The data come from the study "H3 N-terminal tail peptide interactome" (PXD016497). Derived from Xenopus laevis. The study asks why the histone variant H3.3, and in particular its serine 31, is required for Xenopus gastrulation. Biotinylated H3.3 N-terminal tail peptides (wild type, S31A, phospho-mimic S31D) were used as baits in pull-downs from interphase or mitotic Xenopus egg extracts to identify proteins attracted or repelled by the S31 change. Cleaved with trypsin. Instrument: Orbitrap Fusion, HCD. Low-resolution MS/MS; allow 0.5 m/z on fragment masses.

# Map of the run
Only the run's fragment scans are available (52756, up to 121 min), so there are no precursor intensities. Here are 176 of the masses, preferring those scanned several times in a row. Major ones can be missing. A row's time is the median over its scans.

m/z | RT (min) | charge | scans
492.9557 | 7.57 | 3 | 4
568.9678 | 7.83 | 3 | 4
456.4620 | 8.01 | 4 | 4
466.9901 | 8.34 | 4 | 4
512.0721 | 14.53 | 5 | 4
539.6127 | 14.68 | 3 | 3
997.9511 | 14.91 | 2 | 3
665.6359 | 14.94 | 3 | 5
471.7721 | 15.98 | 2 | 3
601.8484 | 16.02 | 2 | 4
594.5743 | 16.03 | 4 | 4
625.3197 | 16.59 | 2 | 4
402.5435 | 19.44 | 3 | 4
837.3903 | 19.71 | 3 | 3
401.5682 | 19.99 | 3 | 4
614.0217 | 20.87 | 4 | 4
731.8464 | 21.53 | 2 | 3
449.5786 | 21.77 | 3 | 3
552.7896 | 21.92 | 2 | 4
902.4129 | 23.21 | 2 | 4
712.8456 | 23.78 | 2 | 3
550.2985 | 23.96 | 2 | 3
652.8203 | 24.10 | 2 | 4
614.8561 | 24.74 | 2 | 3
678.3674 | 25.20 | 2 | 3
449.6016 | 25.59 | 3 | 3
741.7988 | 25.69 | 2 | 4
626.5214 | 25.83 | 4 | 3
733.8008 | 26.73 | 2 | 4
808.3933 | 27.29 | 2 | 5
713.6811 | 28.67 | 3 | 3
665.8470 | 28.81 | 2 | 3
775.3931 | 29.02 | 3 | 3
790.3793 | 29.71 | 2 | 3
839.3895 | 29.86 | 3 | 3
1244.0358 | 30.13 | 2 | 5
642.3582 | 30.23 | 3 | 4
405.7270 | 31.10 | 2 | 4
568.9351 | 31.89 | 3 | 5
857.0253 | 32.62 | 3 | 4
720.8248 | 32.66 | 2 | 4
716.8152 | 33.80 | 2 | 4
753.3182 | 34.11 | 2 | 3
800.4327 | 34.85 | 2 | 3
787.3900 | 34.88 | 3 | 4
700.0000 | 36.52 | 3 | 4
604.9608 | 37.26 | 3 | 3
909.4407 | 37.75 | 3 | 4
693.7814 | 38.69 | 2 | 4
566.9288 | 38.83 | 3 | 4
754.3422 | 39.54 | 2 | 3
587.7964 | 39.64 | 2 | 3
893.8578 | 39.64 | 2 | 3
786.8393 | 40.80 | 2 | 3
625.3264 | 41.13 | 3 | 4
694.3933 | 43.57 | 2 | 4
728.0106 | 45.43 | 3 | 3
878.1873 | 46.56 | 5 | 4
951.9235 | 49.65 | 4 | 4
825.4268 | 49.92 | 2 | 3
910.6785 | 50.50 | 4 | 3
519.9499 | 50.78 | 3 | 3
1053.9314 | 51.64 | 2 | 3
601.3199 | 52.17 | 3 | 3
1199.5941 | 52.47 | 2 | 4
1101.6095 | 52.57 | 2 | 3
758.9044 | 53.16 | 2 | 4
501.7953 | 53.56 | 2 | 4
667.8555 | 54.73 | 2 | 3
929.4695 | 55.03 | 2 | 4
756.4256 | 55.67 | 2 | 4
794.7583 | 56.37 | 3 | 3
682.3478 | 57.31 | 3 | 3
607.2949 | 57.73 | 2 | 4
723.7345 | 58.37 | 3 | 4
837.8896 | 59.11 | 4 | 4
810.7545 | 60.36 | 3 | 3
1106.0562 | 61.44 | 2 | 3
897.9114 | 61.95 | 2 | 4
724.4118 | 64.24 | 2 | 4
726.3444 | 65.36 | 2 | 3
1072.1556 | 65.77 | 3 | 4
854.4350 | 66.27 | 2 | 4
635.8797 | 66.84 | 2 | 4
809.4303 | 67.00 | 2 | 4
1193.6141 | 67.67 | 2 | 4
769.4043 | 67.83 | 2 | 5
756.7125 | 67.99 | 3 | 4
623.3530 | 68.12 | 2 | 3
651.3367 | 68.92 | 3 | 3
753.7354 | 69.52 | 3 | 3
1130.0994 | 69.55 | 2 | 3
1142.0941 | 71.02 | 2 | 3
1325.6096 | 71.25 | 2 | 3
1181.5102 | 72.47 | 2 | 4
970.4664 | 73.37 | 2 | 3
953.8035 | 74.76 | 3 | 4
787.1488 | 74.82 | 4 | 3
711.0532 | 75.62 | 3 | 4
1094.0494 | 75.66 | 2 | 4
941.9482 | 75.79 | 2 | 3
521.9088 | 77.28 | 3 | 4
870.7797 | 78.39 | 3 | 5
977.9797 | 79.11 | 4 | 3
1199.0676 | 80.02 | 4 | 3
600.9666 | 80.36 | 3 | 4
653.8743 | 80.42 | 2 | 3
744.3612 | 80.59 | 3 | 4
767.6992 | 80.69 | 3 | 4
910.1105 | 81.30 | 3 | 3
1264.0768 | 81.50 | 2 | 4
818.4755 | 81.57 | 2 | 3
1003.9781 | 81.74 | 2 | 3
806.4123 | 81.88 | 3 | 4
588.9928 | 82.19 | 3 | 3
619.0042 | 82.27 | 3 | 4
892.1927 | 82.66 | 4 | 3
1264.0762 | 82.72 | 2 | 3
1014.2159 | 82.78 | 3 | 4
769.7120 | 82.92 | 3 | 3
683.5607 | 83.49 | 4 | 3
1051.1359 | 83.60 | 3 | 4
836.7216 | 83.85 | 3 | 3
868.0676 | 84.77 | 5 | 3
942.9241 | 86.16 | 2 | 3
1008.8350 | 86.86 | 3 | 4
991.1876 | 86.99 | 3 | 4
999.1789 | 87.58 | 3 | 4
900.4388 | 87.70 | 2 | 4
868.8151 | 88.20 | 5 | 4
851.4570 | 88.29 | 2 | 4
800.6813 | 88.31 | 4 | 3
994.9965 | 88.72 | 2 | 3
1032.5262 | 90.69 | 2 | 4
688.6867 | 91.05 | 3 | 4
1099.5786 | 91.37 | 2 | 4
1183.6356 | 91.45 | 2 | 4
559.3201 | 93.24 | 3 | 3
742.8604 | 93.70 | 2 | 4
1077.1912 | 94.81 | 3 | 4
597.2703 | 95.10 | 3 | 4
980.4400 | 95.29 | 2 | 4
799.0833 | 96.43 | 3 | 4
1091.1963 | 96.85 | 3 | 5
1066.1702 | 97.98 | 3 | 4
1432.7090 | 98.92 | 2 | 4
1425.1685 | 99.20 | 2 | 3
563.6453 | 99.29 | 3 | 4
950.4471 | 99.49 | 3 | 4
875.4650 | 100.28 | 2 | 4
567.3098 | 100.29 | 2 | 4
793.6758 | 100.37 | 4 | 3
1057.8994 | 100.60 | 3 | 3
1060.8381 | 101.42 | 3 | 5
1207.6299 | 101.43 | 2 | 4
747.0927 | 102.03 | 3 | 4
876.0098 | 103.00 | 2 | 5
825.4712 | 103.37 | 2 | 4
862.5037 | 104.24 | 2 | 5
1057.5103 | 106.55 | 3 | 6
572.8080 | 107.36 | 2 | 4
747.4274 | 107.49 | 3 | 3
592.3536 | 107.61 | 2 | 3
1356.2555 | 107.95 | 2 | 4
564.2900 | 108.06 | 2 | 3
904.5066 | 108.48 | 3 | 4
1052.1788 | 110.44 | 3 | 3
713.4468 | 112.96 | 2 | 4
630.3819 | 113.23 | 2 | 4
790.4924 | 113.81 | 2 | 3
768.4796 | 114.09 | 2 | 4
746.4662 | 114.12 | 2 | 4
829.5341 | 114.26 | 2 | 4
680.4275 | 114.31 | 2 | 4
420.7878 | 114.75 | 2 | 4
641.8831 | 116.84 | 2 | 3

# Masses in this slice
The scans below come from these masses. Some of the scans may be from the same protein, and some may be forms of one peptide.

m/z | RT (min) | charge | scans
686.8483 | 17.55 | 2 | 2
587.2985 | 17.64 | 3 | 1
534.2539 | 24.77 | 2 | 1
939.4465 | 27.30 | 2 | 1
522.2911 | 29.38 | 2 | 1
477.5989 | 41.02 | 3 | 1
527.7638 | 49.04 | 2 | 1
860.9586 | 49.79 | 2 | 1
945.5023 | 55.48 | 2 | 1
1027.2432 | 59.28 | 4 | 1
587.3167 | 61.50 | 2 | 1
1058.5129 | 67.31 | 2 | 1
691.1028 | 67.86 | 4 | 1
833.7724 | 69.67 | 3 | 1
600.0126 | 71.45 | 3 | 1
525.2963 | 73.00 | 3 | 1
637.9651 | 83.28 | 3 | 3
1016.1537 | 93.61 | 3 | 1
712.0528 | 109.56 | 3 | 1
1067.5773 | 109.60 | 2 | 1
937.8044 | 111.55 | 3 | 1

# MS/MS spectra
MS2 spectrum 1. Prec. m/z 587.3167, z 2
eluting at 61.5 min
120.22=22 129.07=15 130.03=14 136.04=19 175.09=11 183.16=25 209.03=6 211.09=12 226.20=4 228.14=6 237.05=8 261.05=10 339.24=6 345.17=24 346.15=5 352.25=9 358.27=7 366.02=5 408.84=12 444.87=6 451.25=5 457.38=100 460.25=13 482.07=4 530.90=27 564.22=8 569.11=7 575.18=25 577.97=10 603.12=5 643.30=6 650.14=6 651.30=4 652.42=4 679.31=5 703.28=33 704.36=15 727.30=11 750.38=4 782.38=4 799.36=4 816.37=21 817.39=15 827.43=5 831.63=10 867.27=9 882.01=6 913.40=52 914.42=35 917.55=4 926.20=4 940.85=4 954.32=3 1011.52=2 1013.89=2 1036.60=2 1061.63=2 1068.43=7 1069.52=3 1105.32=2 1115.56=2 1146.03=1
Proposed sequence: [Acetyl]-AFPLKDDLGR
Match probability: 0.99
Protein: Cytoplasmic polyadenylation element-binding protein 1-A (cpeb1-a, Q91572) (or a close relative)
Ions assigned: 175.09 y1 | 261.05 b2 | 345.17 y3 | 352.25 y6²⁺ | 408.84 y7²⁺ | 457.38 y8²⁺ | 460.25 y4 | 530.90 y9²⁺ | 575.18 y5 | 703.28 y6 | 704.36 y6 M+1 | 799.36 y7-NH3 | 816.37 y7 | 913.40 y8 | 914.42 y8 M+1

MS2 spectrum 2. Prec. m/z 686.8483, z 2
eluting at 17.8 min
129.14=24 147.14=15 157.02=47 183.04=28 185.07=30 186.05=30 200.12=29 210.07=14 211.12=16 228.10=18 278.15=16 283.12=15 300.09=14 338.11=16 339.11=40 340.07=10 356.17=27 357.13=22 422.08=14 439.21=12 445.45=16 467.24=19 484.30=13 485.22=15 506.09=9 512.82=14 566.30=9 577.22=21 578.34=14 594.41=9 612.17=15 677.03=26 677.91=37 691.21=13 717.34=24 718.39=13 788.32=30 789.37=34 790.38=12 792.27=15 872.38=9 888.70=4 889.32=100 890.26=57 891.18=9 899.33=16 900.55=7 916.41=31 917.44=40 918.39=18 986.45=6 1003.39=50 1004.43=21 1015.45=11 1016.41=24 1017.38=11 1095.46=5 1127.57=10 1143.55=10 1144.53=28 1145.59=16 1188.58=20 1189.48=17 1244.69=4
Proposed sequence: ALGQNPTNAEVMK
Match probability: 0.99
Protein: MGC84744 protein (myl6.L, Q68ET0)
Ions assigned: 147.14 y1 | 157.02 a2 | 185.07 b2 | 278.15 y2 | 445.45 y8²⁺ | 467.24 b5-NH3 | 484.30 b5 | 506.09 y4 | 566.30 y10²⁺ | 577.22 y5 | 677.91 precursor-H2O²⁺ | 691.21 y6 | 792.27 y7 | 872.38 y8-NH3 | 889.32 y8 | 890.26 y8 M+1 | 986.45 y9-NH3 | 1003.39 y9 | 1004.43 y9 M+1 | 1095.46 b11 | 1188.58 y11 | 1189.48 y11 M+1

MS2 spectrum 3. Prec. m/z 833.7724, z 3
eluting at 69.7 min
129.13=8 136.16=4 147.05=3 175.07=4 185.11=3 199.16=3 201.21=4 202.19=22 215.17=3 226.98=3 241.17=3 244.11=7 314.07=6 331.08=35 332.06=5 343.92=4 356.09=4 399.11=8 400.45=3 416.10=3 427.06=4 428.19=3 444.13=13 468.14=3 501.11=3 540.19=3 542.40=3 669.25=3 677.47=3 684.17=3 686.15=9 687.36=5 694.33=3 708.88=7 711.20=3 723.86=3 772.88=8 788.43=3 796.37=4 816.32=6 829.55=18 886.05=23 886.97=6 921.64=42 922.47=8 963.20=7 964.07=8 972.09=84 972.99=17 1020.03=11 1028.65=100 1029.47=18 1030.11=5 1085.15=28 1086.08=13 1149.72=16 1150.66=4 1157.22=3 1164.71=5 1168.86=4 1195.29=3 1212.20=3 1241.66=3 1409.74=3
Proposed sequence: SNEILTAIIQGMRKEEPSNNVR
Match probability: 0.99
Protein: Importin subunit beta (kpnb1, P52297)
Ions assigned: 175.07 y1 | 202.19 b2 | 314.07 b3-NH3 | 331.08 b3 | 427.06 b4-NH3 | 444.13 b4 | 540.19 b5-NH3 | 669.25 y6-NH3 | 686.15 y6 or y18³⁺ | 708.88 y12²⁺ | 772.88 y13²⁺ | 829.55 y14²⁺ | 886.05 y15²⁺ | 921.64 y16²⁺ | 972.09 y17²⁺ | 1020.03 y18-NH3²⁺ or y18-H2O²⁺ | 1028.65 y18²⁺ | 1085.15 y19²⁺ | 1149.72 y20²⁺ | 1409.74 b13-H2O

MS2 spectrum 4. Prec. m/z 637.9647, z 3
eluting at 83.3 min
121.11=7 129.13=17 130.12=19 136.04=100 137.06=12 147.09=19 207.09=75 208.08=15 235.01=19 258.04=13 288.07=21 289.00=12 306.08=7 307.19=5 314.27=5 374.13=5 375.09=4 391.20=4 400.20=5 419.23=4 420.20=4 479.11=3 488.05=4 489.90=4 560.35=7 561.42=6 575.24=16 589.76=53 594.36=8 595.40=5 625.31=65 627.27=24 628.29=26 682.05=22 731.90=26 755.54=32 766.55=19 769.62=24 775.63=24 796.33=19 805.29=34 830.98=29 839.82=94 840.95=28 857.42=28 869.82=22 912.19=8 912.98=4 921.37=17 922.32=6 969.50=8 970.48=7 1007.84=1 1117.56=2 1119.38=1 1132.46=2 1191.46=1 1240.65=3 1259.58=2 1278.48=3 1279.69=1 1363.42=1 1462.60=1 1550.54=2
Proposed sequence: TRQEMEDVCGLTVSESK
Match probability: 0.40
Protein: Uncharacterized protein (XELAEV_18040122mg, A0A974H8L8), if the peptide is right
Ions assigned: 129.13 y1-H2O | 147.09 y1 | 258.04 b2 or b4²⁺ | 560.35 y11-H2O²⁺ | 575.24 b10²⁺ | 628.29 b5-H2O | 682.05 b12²⁺ | 731.90 b13²⁺ | 766.55 b14-H2O²⁺ | 775.63 b14²⁺ | 830.98 b15-H2O²⁺ | 839.82 b15²⁺ | 1462.60 b13

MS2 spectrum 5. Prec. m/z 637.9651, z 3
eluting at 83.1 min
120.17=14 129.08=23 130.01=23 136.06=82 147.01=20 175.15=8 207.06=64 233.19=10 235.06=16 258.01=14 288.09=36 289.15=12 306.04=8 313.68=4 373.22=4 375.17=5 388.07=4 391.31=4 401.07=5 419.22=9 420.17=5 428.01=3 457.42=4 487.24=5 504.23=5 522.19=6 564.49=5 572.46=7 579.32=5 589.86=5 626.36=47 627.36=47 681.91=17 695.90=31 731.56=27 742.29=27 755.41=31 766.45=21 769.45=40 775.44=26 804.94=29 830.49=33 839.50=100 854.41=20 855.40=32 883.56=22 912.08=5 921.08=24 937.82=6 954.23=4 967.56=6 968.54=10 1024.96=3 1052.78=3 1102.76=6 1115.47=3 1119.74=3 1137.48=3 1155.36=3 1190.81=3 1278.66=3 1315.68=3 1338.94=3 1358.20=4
Proposed sequence: TRQEMEDVCGLTVSESK
Match probability: 0.35
Protein: Uncharacterized protein (XELAEV_18040122mg, A0A974H8L8), if the peptide is right
Ions assigned: 129.08 y1-H2O | 130.01 y1-NH3 or b2²⁺ | 147.01 y1 | 258.01 b2 or b4²⁺ | 388.07 b6²⁺ | 731.56 b13²⁺ | 766.45 b14-H2O²⁺ | 775.44 b14²⁺ or b6 | 839.50 b15²⁺ | 883.56 b16²⁺ | 1137.48 y11

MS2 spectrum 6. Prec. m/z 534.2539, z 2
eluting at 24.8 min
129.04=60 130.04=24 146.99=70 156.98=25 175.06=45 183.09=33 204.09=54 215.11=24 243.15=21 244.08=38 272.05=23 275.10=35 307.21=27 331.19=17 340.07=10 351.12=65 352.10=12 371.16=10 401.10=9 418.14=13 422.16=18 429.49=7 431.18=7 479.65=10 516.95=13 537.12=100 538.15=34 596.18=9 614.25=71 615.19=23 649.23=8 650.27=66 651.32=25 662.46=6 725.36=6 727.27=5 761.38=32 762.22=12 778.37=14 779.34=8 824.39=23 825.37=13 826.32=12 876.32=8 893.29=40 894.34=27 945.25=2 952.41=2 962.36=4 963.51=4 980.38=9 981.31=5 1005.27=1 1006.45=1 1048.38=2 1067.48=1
Proposed sequence: SSDQLGEFGK
Match probability: 0.99
Protein: ATPase inhibitor, mitochondrial (atp5if1.L, Q6DJL4)
Ions assigned: 129.04 y1-H2O | 146.99 y1 or a2 | 156.98 b2-H2O | 175.06 b2 | 204.09 y2 | 272.05 b3-H2O | 351.12 y3 | 352.10 y3 M+1 | 401.10 b4-NH3 | 418.14 b4 | 537.12 y5 | 538.15 y5 M+1 | 650.27 y6 | 651.32 y6 M+1 | 778.37 y7 | 779.34 y7 M+1 | 876.32 y8-NH3 | 893.29 y8 | 894.34 y8 M+1 | 962.36 y9-H2O | 980.38 y9 | 981.31 y9 M+1

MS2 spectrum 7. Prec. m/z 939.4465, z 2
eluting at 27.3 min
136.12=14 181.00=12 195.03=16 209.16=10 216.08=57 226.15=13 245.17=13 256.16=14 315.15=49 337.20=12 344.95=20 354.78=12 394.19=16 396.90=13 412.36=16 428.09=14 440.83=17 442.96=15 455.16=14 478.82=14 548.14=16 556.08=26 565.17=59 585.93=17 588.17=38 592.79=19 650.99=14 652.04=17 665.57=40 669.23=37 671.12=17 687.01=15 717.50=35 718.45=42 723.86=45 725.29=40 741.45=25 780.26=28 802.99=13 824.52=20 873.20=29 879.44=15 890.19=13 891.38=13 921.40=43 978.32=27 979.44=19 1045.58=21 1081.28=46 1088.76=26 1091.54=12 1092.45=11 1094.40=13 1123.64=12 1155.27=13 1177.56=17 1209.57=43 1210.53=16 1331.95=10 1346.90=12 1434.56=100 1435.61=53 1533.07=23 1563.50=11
Proposed sequence: SQVEPQGASDVSGAPSAYK
Match probability: 0.90
Protein: YLP motif-containing protein 1 (ylpm1.L, A0A1L8F978)
Ions assigned: 136.12 immonium Y | 216.08 b2 | 315.15 b3 | 548.14 y5-NH3 | 565.17 y5 | 652.04 b6-NH3 | 669.23 b6 | 717.50 y15²⁺ | 780.26 y8 or b8-NH3 | 879.44 y9 | 1081.28 y11 | 1209.57 y13 | 1210.53 y13 M+1 | 1434.56 y15 | 1435.61 y15 M+1 | 1563.50 y16

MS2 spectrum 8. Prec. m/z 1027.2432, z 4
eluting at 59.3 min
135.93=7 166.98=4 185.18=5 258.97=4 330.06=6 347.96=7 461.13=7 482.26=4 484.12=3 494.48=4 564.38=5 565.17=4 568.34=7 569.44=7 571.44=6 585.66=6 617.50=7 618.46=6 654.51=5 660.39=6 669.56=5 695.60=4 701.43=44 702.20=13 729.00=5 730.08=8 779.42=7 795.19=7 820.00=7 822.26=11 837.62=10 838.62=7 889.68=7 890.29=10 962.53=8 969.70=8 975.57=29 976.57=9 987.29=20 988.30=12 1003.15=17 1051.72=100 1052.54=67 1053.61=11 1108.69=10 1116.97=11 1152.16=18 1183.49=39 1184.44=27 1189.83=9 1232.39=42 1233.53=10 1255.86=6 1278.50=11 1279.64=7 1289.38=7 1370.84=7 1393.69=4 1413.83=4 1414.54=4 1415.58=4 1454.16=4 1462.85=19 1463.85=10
Proposed sequence: [Acetyl]-SQTEKIEEPVPSYLCEEPPEGTVKDHPQQQPGMISR
Match probability: 0.90
Protein: Transmembrane protein 263-A (tmem263-a, Q640X6)
Ions assigned: 135.93 immonium Y | 571.44 y10²⁺ | 660.39 y6 | 701.43 y19³⁺ | 822.26 b14²⁺ | 890.29 y16²⁺ | 987.29 b8 | 988.30 b8 M+1 | 1003.15 y18²⁺ or b17²⁺ | 1051.72 y19²⁺ or b18²⁺ | 1183.49 b10 | 1184.44 b10 M+1 | 1232.39 y22²⁺ | 1278.50 y11 | 1279.64 y11 M+1 | 1393.69 y12 | 1413.83 y25²⁺ | 1414.54 b25²⁺

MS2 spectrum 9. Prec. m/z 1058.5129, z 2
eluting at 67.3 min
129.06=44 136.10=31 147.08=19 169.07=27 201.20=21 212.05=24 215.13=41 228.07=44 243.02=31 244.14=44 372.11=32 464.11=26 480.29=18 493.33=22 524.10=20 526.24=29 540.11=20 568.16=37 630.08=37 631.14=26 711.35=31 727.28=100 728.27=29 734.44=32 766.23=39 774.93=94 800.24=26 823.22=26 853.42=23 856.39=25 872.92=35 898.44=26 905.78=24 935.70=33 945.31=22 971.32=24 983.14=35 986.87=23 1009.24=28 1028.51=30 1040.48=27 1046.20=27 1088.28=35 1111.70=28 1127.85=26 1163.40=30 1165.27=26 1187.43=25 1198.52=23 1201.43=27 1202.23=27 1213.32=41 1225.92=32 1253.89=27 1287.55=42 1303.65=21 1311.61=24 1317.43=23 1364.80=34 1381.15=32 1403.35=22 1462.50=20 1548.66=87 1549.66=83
Proposed sequence: IEEPVPSYLCEEPPEGTVK
Match probability: 0.99
Protein: Transmembrane protein 263-A (tmem263-a, Q640X6)
Ions assigned: 129.06 y1-H2O | 136.10 immonium Y | 147.08 y1 | 215.13 a2 | 228.07 y2-H2O | 243.02 b2 | 372.11 b3 | 493.33 y9²⁺ | 540.11 a5 | 568.16 b5 | 630.08 y6 | 727.28 y7 | 728.27 y7 M+1 | 774.93 y14²⁺ | 856.39 y8 | 872.92 y16²⁺ | 1028.51 b9 | 1088.28 y10 | 1201.43 y11 | 1548.66 y14 | 1549.66 y14 M+1

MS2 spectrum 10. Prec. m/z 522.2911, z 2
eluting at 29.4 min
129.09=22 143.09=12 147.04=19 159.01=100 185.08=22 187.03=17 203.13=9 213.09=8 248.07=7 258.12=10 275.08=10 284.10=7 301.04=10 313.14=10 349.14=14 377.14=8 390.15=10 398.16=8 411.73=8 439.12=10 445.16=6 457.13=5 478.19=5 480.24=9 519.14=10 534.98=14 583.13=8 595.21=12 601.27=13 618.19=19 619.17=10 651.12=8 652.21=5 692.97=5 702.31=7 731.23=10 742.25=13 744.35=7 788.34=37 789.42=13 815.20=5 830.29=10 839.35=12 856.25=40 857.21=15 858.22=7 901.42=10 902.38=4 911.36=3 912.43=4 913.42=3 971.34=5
Proposed sequence: AALGLVEDQK
Match probability: 0.99
Protein: DNA ligase 1 (lig1, P51892)
Ions assigned: 143.09 b2 | 147.04 y1 | 258.12 y2-NH3 | 275.08 y2 | 313.14 b4 | 390.15 y3 | 398.16 a5 | 519.14 y4 | 601.27 y5-NH3 | 618.19 y5 | 619.17 y5 M+1 | 731.23 y6 | 788.34 y7 | 789.42 y7 M+1 | 901.42 y8 | 902.38 y8 M+1

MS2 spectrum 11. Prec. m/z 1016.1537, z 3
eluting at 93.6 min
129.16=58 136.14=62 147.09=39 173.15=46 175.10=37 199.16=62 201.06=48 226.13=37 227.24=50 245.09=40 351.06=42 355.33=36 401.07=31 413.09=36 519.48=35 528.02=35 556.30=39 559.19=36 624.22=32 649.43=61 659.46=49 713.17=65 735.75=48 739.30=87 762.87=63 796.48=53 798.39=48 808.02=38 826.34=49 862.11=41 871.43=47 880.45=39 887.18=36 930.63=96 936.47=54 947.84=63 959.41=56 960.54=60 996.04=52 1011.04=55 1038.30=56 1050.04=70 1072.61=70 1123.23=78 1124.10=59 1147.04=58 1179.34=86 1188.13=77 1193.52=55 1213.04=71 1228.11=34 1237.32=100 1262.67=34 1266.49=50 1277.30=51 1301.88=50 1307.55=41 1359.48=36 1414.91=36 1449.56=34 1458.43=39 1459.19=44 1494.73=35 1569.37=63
Proposed sequence: LSEDEVETLLSAHEDANGSINYEELIR
Match probability: 0.99
Protein: MGC84744 protein (myl6.L, Q68ET0)
Ions assigned: 136.14 immonium Y | 173.15 a2 | 175.10 y1 | 201.06 b2 | 401.07 y3 | 659.46 y5 | 713.17 b13²⁺ | 880.45 y15²⁺ | 936.47 y7 | 959.41 y17²⁺ | 1072.61 y19²⁺ | 1123.23 y20²⁺ | 1193.52 y10 | 1237.32 y22²⁺ | 1301.88 y23²⁺ | 1307.55 y11 | 1359.48 y24²⁺

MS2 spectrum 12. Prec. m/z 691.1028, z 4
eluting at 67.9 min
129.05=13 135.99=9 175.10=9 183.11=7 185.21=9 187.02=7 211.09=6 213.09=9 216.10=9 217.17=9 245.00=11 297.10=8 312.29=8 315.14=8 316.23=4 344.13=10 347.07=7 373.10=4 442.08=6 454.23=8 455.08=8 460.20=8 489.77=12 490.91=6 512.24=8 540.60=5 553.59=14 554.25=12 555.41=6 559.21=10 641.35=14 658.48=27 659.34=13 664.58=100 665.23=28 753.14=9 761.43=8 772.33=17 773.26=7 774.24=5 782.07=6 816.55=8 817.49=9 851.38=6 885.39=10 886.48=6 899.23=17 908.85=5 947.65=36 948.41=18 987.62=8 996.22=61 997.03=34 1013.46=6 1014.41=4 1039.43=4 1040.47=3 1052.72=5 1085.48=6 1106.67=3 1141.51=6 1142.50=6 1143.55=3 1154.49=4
Proposed sequence: VSQMLVLPPFQGEGHGAQLMETVHR
Match probability: 0.99
Protein: Histone acetyltransferase type B catalytic subunit (hat1.L, Q641D5)
Ions assigned: 175.10 y1 | 187.02 b2 | 297.10 b3-H2O | 315.14 b3 | 512.24 y4 | 559.21 b5 | 641.35 y5 | 664.58 y18³⁺ | 761.43 y14²⁺ | 772.33 y6 | 773.26 y6 M+1 | 851.38 b8-NH3 | 885.39 y7 | 886.48 y7 M+1 | 899.23 y16²⁺ | 947.65 y17²⁺ | 996.22 y18²⁺ | 1013.46 y8 | 1014.41 y8 M+1 | 1141.51 y10

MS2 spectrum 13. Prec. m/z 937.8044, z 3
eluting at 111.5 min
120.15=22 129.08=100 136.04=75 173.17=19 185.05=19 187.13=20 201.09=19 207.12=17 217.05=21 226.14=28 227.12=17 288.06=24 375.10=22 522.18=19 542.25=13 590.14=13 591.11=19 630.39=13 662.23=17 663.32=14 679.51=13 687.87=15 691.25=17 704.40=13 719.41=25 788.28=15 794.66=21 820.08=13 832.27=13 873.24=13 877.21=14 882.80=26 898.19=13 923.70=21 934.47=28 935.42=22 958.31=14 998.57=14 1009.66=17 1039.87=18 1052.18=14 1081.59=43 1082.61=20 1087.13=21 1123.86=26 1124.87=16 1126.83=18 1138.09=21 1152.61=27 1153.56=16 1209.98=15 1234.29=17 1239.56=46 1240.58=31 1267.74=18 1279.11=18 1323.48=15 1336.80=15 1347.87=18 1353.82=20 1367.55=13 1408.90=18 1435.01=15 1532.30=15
Proposed sequence: none found

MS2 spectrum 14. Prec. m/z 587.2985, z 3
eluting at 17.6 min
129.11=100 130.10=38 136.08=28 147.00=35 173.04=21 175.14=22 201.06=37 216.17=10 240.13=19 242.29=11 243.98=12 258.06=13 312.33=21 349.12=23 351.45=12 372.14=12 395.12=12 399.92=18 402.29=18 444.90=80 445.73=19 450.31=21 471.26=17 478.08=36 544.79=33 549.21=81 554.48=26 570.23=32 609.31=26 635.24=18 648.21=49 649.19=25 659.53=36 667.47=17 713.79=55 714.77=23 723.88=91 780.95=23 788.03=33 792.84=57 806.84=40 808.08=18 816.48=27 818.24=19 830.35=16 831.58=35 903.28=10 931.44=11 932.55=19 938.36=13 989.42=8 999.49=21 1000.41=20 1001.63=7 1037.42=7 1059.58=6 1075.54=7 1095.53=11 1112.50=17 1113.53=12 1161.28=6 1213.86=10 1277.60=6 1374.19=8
Proposed sequence: AEAQEKGDLGLVAESSR
Match probability: 0.99
Protein: DNA ligase 1 (lig1, P51892)
Ions assigned: 173.04 a2 | 175.14 y1 | 201.06 b2 | 349.12 y3 | 372.14 a4 | 478.08 y4 | 549.21 y5 | 648.21 y6 | 649.19 y6 M+1 | 818.24 y8 | 931.44 y9 | 999.49 b10 | 1095.53 b11-NH3 | 1112.50 b11 | 1113.53 b11 M+1

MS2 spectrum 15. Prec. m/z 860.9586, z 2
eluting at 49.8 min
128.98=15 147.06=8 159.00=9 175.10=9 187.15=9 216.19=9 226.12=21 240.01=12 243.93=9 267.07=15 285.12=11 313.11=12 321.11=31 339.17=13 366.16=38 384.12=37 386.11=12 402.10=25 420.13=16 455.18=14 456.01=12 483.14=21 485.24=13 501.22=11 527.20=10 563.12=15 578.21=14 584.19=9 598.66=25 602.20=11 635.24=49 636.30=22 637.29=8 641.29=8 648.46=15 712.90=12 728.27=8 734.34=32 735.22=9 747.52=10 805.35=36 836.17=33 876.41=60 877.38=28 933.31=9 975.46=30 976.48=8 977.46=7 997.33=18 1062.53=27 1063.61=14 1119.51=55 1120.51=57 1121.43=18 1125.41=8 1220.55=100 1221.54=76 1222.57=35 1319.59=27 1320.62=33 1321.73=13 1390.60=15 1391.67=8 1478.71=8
Proposed sequence: GSVSAVTGSVAAVGSAVSSK
Match probability: 0.99
Protein: Transmembrane protein 263-A (tmem263-a, Q640X6)
Ions assigned: 128.98 y1-H2O | 147.06 y1 | 216.19 a3 or y2-H2O | 226.12 b3-H2O | 243.93 b3 | 313.11 b4-H2O | 321.11 y3 | 384.12 b5-H2O | 402.10 b5 | 420.13 y4 | 483.14 b6-H2O | 501.22 b6 | 578.21 y6 | 584.19 b7-H2O | 602.20 b7 | 635.24 y7 | 636.30 y7 M+1 | 641.29 b8-H2O | 728.27 b9-H2O | 734.34 y8 | 735.22 y8 M+1 | 805.35 y9 | 876.41 y10 | 877.38 y10 M+1 | 975.46 y11 | 976.48 y11 M+1 | 1062.53 y12 | 1063.61 y12 M+1 | 1119.51 y13 | 1125.41 b14-H2O | 1220.55 y14 | 1221.54 y14 M+1 | 1319.59 y15 | 1390.60 y16 | 1391.67 y16 M+1

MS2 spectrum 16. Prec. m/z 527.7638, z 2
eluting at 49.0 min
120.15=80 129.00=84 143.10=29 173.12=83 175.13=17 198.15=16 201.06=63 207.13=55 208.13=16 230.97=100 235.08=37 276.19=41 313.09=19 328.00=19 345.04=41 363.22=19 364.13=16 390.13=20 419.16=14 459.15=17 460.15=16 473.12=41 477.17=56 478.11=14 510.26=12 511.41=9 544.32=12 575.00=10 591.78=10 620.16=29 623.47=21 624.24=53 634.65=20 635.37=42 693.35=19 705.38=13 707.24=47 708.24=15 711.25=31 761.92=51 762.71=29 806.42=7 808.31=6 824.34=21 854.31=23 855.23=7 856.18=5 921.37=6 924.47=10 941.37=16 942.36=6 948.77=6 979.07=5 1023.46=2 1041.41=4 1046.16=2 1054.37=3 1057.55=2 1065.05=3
Proposed sequence: LSFSFKNPD
Match probability: 0.99
Protein: Arginine and glutamate-rich protein 1 (arglu1, Q4KLS8)
Ions assigned: 120.15 immonium F | 173.12 a2 | 201.06 b2 | 230.97 y2 | 328.00 y3-NH3 | 345.04 y3 | 473.12 y4 | 620.16 y5 | 693.35 b6-NH3 | 707.24 y6 | 708.24 y6 M+1 | 806.42 b7-H2O | 824.34 b7 | 854.31 y7 | 855.23 y7 M+1 | 921.37 b8 | 941.37 y8 | 942.36 y8 M+1

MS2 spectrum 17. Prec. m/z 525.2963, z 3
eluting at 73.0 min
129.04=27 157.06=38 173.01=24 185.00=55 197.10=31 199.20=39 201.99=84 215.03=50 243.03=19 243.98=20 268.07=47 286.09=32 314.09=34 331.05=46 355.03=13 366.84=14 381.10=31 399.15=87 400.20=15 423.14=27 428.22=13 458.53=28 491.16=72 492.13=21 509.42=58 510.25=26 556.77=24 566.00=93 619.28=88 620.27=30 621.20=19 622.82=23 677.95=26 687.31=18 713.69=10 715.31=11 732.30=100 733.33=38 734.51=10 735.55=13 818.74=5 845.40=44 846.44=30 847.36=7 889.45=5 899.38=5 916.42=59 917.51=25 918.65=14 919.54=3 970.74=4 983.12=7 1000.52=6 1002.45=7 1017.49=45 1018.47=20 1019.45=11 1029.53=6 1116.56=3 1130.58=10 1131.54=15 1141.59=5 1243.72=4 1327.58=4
Against scan 3, the neutral mass is about 925.43 Da lighter. The peaks in common include that scan's b2 and b3. Moved by the same mass, divided by the ion's charge: that scan's y14²⁺ to 366.84 (y6²⁺ here), y15²⁺ to 423.14 (y7²⁺ here), y17²⁺ to 509.42 (y9²⁺ here), y18²⁺ to 566.00 (y10²⁺ here), y19²⁺ to 622.82 (y11²⁺ here).
Proposed sequence: SNEILTAIIQGMRK
Match probability: 0.99
Protein: Importin subunit beta (kpnb1, P52297)
Ions assigned: 129.04 y1-H2O | 185.00 b2-NH3 | 201.99 b2 | 286.09 y2-NH3 | 331.05 b3 | 366.84 y6²⁺ | 423.14 y7²⁺ | 458.53 y12³⁺ or y8²⁺ | 491.16 y4 | 492.13 y4 M+1 | 509.42 y9²⁺ | 556.77 y10-H2O²⁺ | 566.00 y10²⁺ | 619.28 y5 | 620.27 y5 M+1 | 622.82 y11²⁺ | 677.95 y12-H2O²⁺ | 687.31 y12²⁺ | 715.31 y6-NH3 | 732.30 y6 | 733.33 y6 M+1 | 845.40 y7 | 846.44 y7 M+1 | 899.38 y8-NH3 | 916.42 y8 | 917.51 y8 M+1 | 1000.52 y9-NH3 | 1017.49 y9 | 1018.47 y9 M+1 | 1130.58 y10 | 1243.72 y11

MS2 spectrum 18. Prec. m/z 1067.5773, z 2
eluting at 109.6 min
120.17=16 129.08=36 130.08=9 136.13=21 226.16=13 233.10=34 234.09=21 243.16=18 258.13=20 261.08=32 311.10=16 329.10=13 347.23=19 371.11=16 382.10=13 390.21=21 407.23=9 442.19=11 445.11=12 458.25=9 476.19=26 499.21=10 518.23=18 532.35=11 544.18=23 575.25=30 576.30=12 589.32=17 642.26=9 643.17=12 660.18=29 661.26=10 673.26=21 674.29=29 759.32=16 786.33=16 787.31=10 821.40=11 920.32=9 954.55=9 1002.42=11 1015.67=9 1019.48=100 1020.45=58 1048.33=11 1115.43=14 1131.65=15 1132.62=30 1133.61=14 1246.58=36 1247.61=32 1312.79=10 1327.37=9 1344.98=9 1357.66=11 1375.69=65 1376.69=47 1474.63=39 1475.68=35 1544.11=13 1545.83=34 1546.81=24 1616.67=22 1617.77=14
Proposed sequence: FLEQAAVENLPTFVVELSK
Match probability: 0.99
Protein: Importin subunit beta (kpnb1, P52297)
Ions assigned: 129.08 y1-H2O | 233.10 a2 | 234.09 y2 | 243.16 b2-H2O | 261.08 b2 | 329.10 y3-H2O | 347.23 y3 | 390.21 b3 | 458.25 y4-H2O | 476.19 y4 | 518.23 b4 | 575.25 y5 | 576.30 y5 M+1 | 589.32 b5 | 642.26 b6-H2O | 643.17 b6-NH3 | 660.18 b6 | 661.26 b6 M+1 | 674.29 y6 | 759.32 b7 | 821.40 y7 | 1002.42 b9 | 1019.48 y9 | 1020.45 y9 M+1 | 1115.43 b10 | 1132.62 y10 | 1133.61 y10 M+1 | 1246.58 y11 | 1247.61 y11 M+1 | 1357.66 y12-H2O | 1375.69 y12 | 1376.69 y12 M+1 | 1474.63 y13 | 1475.68 y13 M+1 | 1545.83 y14 | 1546.81 y14 M+1 | 1616.67 y15 | 1617.77 y15 M+1

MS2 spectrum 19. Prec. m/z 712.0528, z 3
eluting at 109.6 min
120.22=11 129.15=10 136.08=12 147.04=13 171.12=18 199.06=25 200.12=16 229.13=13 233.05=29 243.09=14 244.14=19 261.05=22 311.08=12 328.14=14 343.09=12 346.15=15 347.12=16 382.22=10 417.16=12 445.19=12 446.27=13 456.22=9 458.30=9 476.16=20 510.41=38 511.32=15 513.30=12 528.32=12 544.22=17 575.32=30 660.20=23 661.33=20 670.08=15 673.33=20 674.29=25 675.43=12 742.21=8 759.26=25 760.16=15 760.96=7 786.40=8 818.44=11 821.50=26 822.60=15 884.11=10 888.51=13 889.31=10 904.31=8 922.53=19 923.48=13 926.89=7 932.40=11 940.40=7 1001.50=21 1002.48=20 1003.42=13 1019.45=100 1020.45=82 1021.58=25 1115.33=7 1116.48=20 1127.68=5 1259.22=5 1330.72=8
Same neutral mass as scan 18, in a different charge state and at about the same time. The peaks in common include that scan's b6, b7, b10, y3, y4, y5, y6 and y9.
Proposed sequence: FLEQAAVENLPTFVVELSK
Match probability: 0.99
Protein: Importin subunit beta (kpnb1, P52297)
Ions assigned: 147.04 y1 | 233.05 a2 | 243.09 b2-H2O | 261.05 b2 | 347.12 y3 | 476.16 y4 | 510.41 y9²⁺ | 575.32 y5 | 660.20 b6 | 674.29 y6 | 675.43 y6 M+1 | 742.21 b7-NH3 | 759.26 b7 | 760.16 b7 M+1 | 922.53 y8 | 923.48 y8 M+1 | 1001.50 y9-H2O | 1019.45 y9 | 1020.45 y9 M+1 | 1115.33 b10

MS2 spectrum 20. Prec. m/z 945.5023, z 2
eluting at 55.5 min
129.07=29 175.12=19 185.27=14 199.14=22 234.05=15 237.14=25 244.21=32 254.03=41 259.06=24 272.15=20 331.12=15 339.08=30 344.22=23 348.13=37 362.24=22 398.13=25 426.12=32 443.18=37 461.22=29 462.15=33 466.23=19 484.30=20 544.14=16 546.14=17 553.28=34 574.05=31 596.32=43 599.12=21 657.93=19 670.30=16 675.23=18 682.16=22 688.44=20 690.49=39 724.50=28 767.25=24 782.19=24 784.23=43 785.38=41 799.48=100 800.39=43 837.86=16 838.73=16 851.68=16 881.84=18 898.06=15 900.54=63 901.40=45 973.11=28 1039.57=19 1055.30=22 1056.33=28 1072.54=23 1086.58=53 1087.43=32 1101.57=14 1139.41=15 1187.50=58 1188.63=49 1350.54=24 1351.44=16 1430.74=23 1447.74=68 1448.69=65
Proposed sequence: LASGNPYTSVTPQIINSK
Match probability: 0.99
Protein: a variant or close relative of Uncharacterized protein LOC431885 isoform X1 (actn1.S, A0A8J0TMH9)
Ions assigned: 129.07 y1-H2O | 234.05 y2 | 244.21 a3 | 254.03 b3-H2O | 272.15 b3 | 331.12 y3-NH3 | 348.13 y3 | 426.12 b5-NH3 | 443.18 b5 | 461.22 y4 | 675.23 a7 | 724.50 y13²⁺ | 799.48 y7 | 800.39 y7 M+1 | 900.54 y8 | 901.40 y8 M+1 | 1086.58 y10 | 1087.43 y10 M+1 | 1187.50 y11 | 1350.54 y12 | 1351.44 y12 M+1 | 1430.74 y13-NH3 | 1447.74 y13 | 1448.69 y13 M+1

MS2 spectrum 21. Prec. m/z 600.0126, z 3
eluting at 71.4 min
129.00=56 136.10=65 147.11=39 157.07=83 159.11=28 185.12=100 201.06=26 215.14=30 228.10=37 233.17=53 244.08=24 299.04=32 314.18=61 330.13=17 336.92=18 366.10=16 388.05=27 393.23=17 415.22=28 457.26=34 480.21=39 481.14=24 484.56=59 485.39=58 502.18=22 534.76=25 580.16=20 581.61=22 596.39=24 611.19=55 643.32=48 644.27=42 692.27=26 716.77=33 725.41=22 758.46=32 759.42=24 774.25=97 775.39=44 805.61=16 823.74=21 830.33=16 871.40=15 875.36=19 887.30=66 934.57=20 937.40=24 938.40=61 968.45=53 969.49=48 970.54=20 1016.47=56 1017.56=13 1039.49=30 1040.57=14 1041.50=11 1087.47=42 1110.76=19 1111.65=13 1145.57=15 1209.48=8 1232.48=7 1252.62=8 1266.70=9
Proposed sequence: SPFTVGVAAPLDLNKIR
Match probability: 0.99
Protein: Filamin-B isoform X1 (flnb.L, A0A8J0TYC4)
Ions assigned: 157.07 a2 or y1-H2O | 185.12 b2 | 415.22 b4-H2O | 484.56 y8²⁺ | 596.39 y11-H2O²⁺ | 643.32 y5 | 692.27 b14²⁺ | 758.46 y6 | 830.33 b9 | 871.40 y7 | 968.45 y8 | 1039.49 y9 | 1110.76 y10 | 1111.65 y10 M+1 | 1209.48 y11 | 1266.70 y12

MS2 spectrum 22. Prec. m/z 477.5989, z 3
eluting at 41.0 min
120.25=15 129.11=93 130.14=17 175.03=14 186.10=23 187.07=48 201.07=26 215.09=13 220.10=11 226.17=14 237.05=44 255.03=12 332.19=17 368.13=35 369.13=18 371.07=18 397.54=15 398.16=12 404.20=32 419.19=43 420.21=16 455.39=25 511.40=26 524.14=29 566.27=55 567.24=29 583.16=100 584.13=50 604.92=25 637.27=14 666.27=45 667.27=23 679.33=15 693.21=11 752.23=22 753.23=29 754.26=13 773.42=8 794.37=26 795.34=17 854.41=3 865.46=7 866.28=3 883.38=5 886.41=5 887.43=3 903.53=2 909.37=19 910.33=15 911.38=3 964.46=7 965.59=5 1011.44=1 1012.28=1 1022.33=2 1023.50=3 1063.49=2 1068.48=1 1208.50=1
Proposed sequence: VHMVGIDIFSGKK
Match probability: 0.99
Protein: Eukaryotic translation initiation factor 5A-1 (eif5a.L, Q7ZXG3)
Ions assigned: 129.11 y1-H2O | 237.05 b2 | 332.19 y3 | 368.13 b3 | 397.54 y7²⁺ | 419.19 y4 | 420.21 y4 M+1 | 524.14 b5 | 566.27 y5 | 637.27 b6 | 666.27 y12²⁺ | 679.33 y6 | 752.23 b7 | 794.37 y7 | 795.34 y7 M+1 | 865.46 b8 | 866.28 b8 M+1 | 964.46 y9 | 965.59 y9 M+1 | 1063.49 y10

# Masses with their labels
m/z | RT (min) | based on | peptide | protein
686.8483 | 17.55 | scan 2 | ALGQNPTNAEVMK | myl6.L
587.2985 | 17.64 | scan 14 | AEAQEKGDLGLVAESSR | lig1
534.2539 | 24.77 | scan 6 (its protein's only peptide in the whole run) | SSDQLGEFGK | atp5if1.L (rests on one peptide)
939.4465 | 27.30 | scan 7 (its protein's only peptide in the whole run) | SQVEPQGASDVSGAPSAYK | ylpm1.L (rests on one peptide)
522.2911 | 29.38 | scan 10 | AALGLVEDQK | lig1
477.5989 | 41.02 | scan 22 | VHMVGIDIFSGKK | eif5a.L
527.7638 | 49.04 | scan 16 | LSFSFKNPD | arglu1
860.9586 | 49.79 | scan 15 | GSVSAVTGSVAAVGSAVSSK | tmem263-a
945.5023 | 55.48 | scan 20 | LASGNPYTSVTPQIINSK | a variant or close relative of actn1.S
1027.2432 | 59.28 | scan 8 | [Acetyl]-SQTEKIEEPVPSYLCEEPPEGTVKDHPQQQPGMISR | tmem263-a
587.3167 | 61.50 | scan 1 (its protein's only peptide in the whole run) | [Acetyl]-AFPLKDDLGR | cpeb1-a (or a close relative) (rests on one peptide)
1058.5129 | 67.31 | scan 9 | IEEPVPSYLCEEPPEGTVK | tmem263-a
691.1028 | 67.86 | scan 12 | VSQMLVLPPFQGEGHGAQLMETVHR | hat1.L
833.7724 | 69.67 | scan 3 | SNEILTAIIQGMRKEEPSNNVR | kpnb1
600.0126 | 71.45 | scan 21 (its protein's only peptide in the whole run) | SPFTVGVAAPLDLNKIR | flnb.L (rests on one peptide)
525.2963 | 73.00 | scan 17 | SNEILTAIIQGMRK | kpnb1
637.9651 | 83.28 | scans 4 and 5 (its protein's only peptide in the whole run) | TRQEMEDVCGLTVSESK (only a guess) | Uncharacterized protein (A0A974H8L8), if the peptide is right (rests on one peptide)
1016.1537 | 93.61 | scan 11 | LSEDEVETLLSAHEDANGSINYEELIR | myl6.L
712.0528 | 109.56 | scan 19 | FLEQAAVENLPTFVVELSK | kpnb1
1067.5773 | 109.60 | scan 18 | FLEQAAVENLPTFVVELSK | kpnb1
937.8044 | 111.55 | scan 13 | unknown | -

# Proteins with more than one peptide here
- Scans 2 and 11: 2 peptides of MGC84744 protein (myl6.L, Q68ET0). These scans cover residues 38-50 and 120-146 of its 151 residues.
- Scans 3, 17, 18 and 19: 3 peptides of Importin subunit beta (kpnb1, P52297). These scans cover residues 24-42 and 170-191 of its 876 residues.
- Scans 8, 9 and 15: 3 peptides of Transmembrane protein 263-A (tmem263-a, Q640X6). These scans cover residues 2-37 and 85-104 of its 114 residues.
- Scans 10 and 14: 2 peptides of DNA ligase 1 (lig1, P51892). These scans cover residues 524-540 and 1010-1019 of its 1070 residues.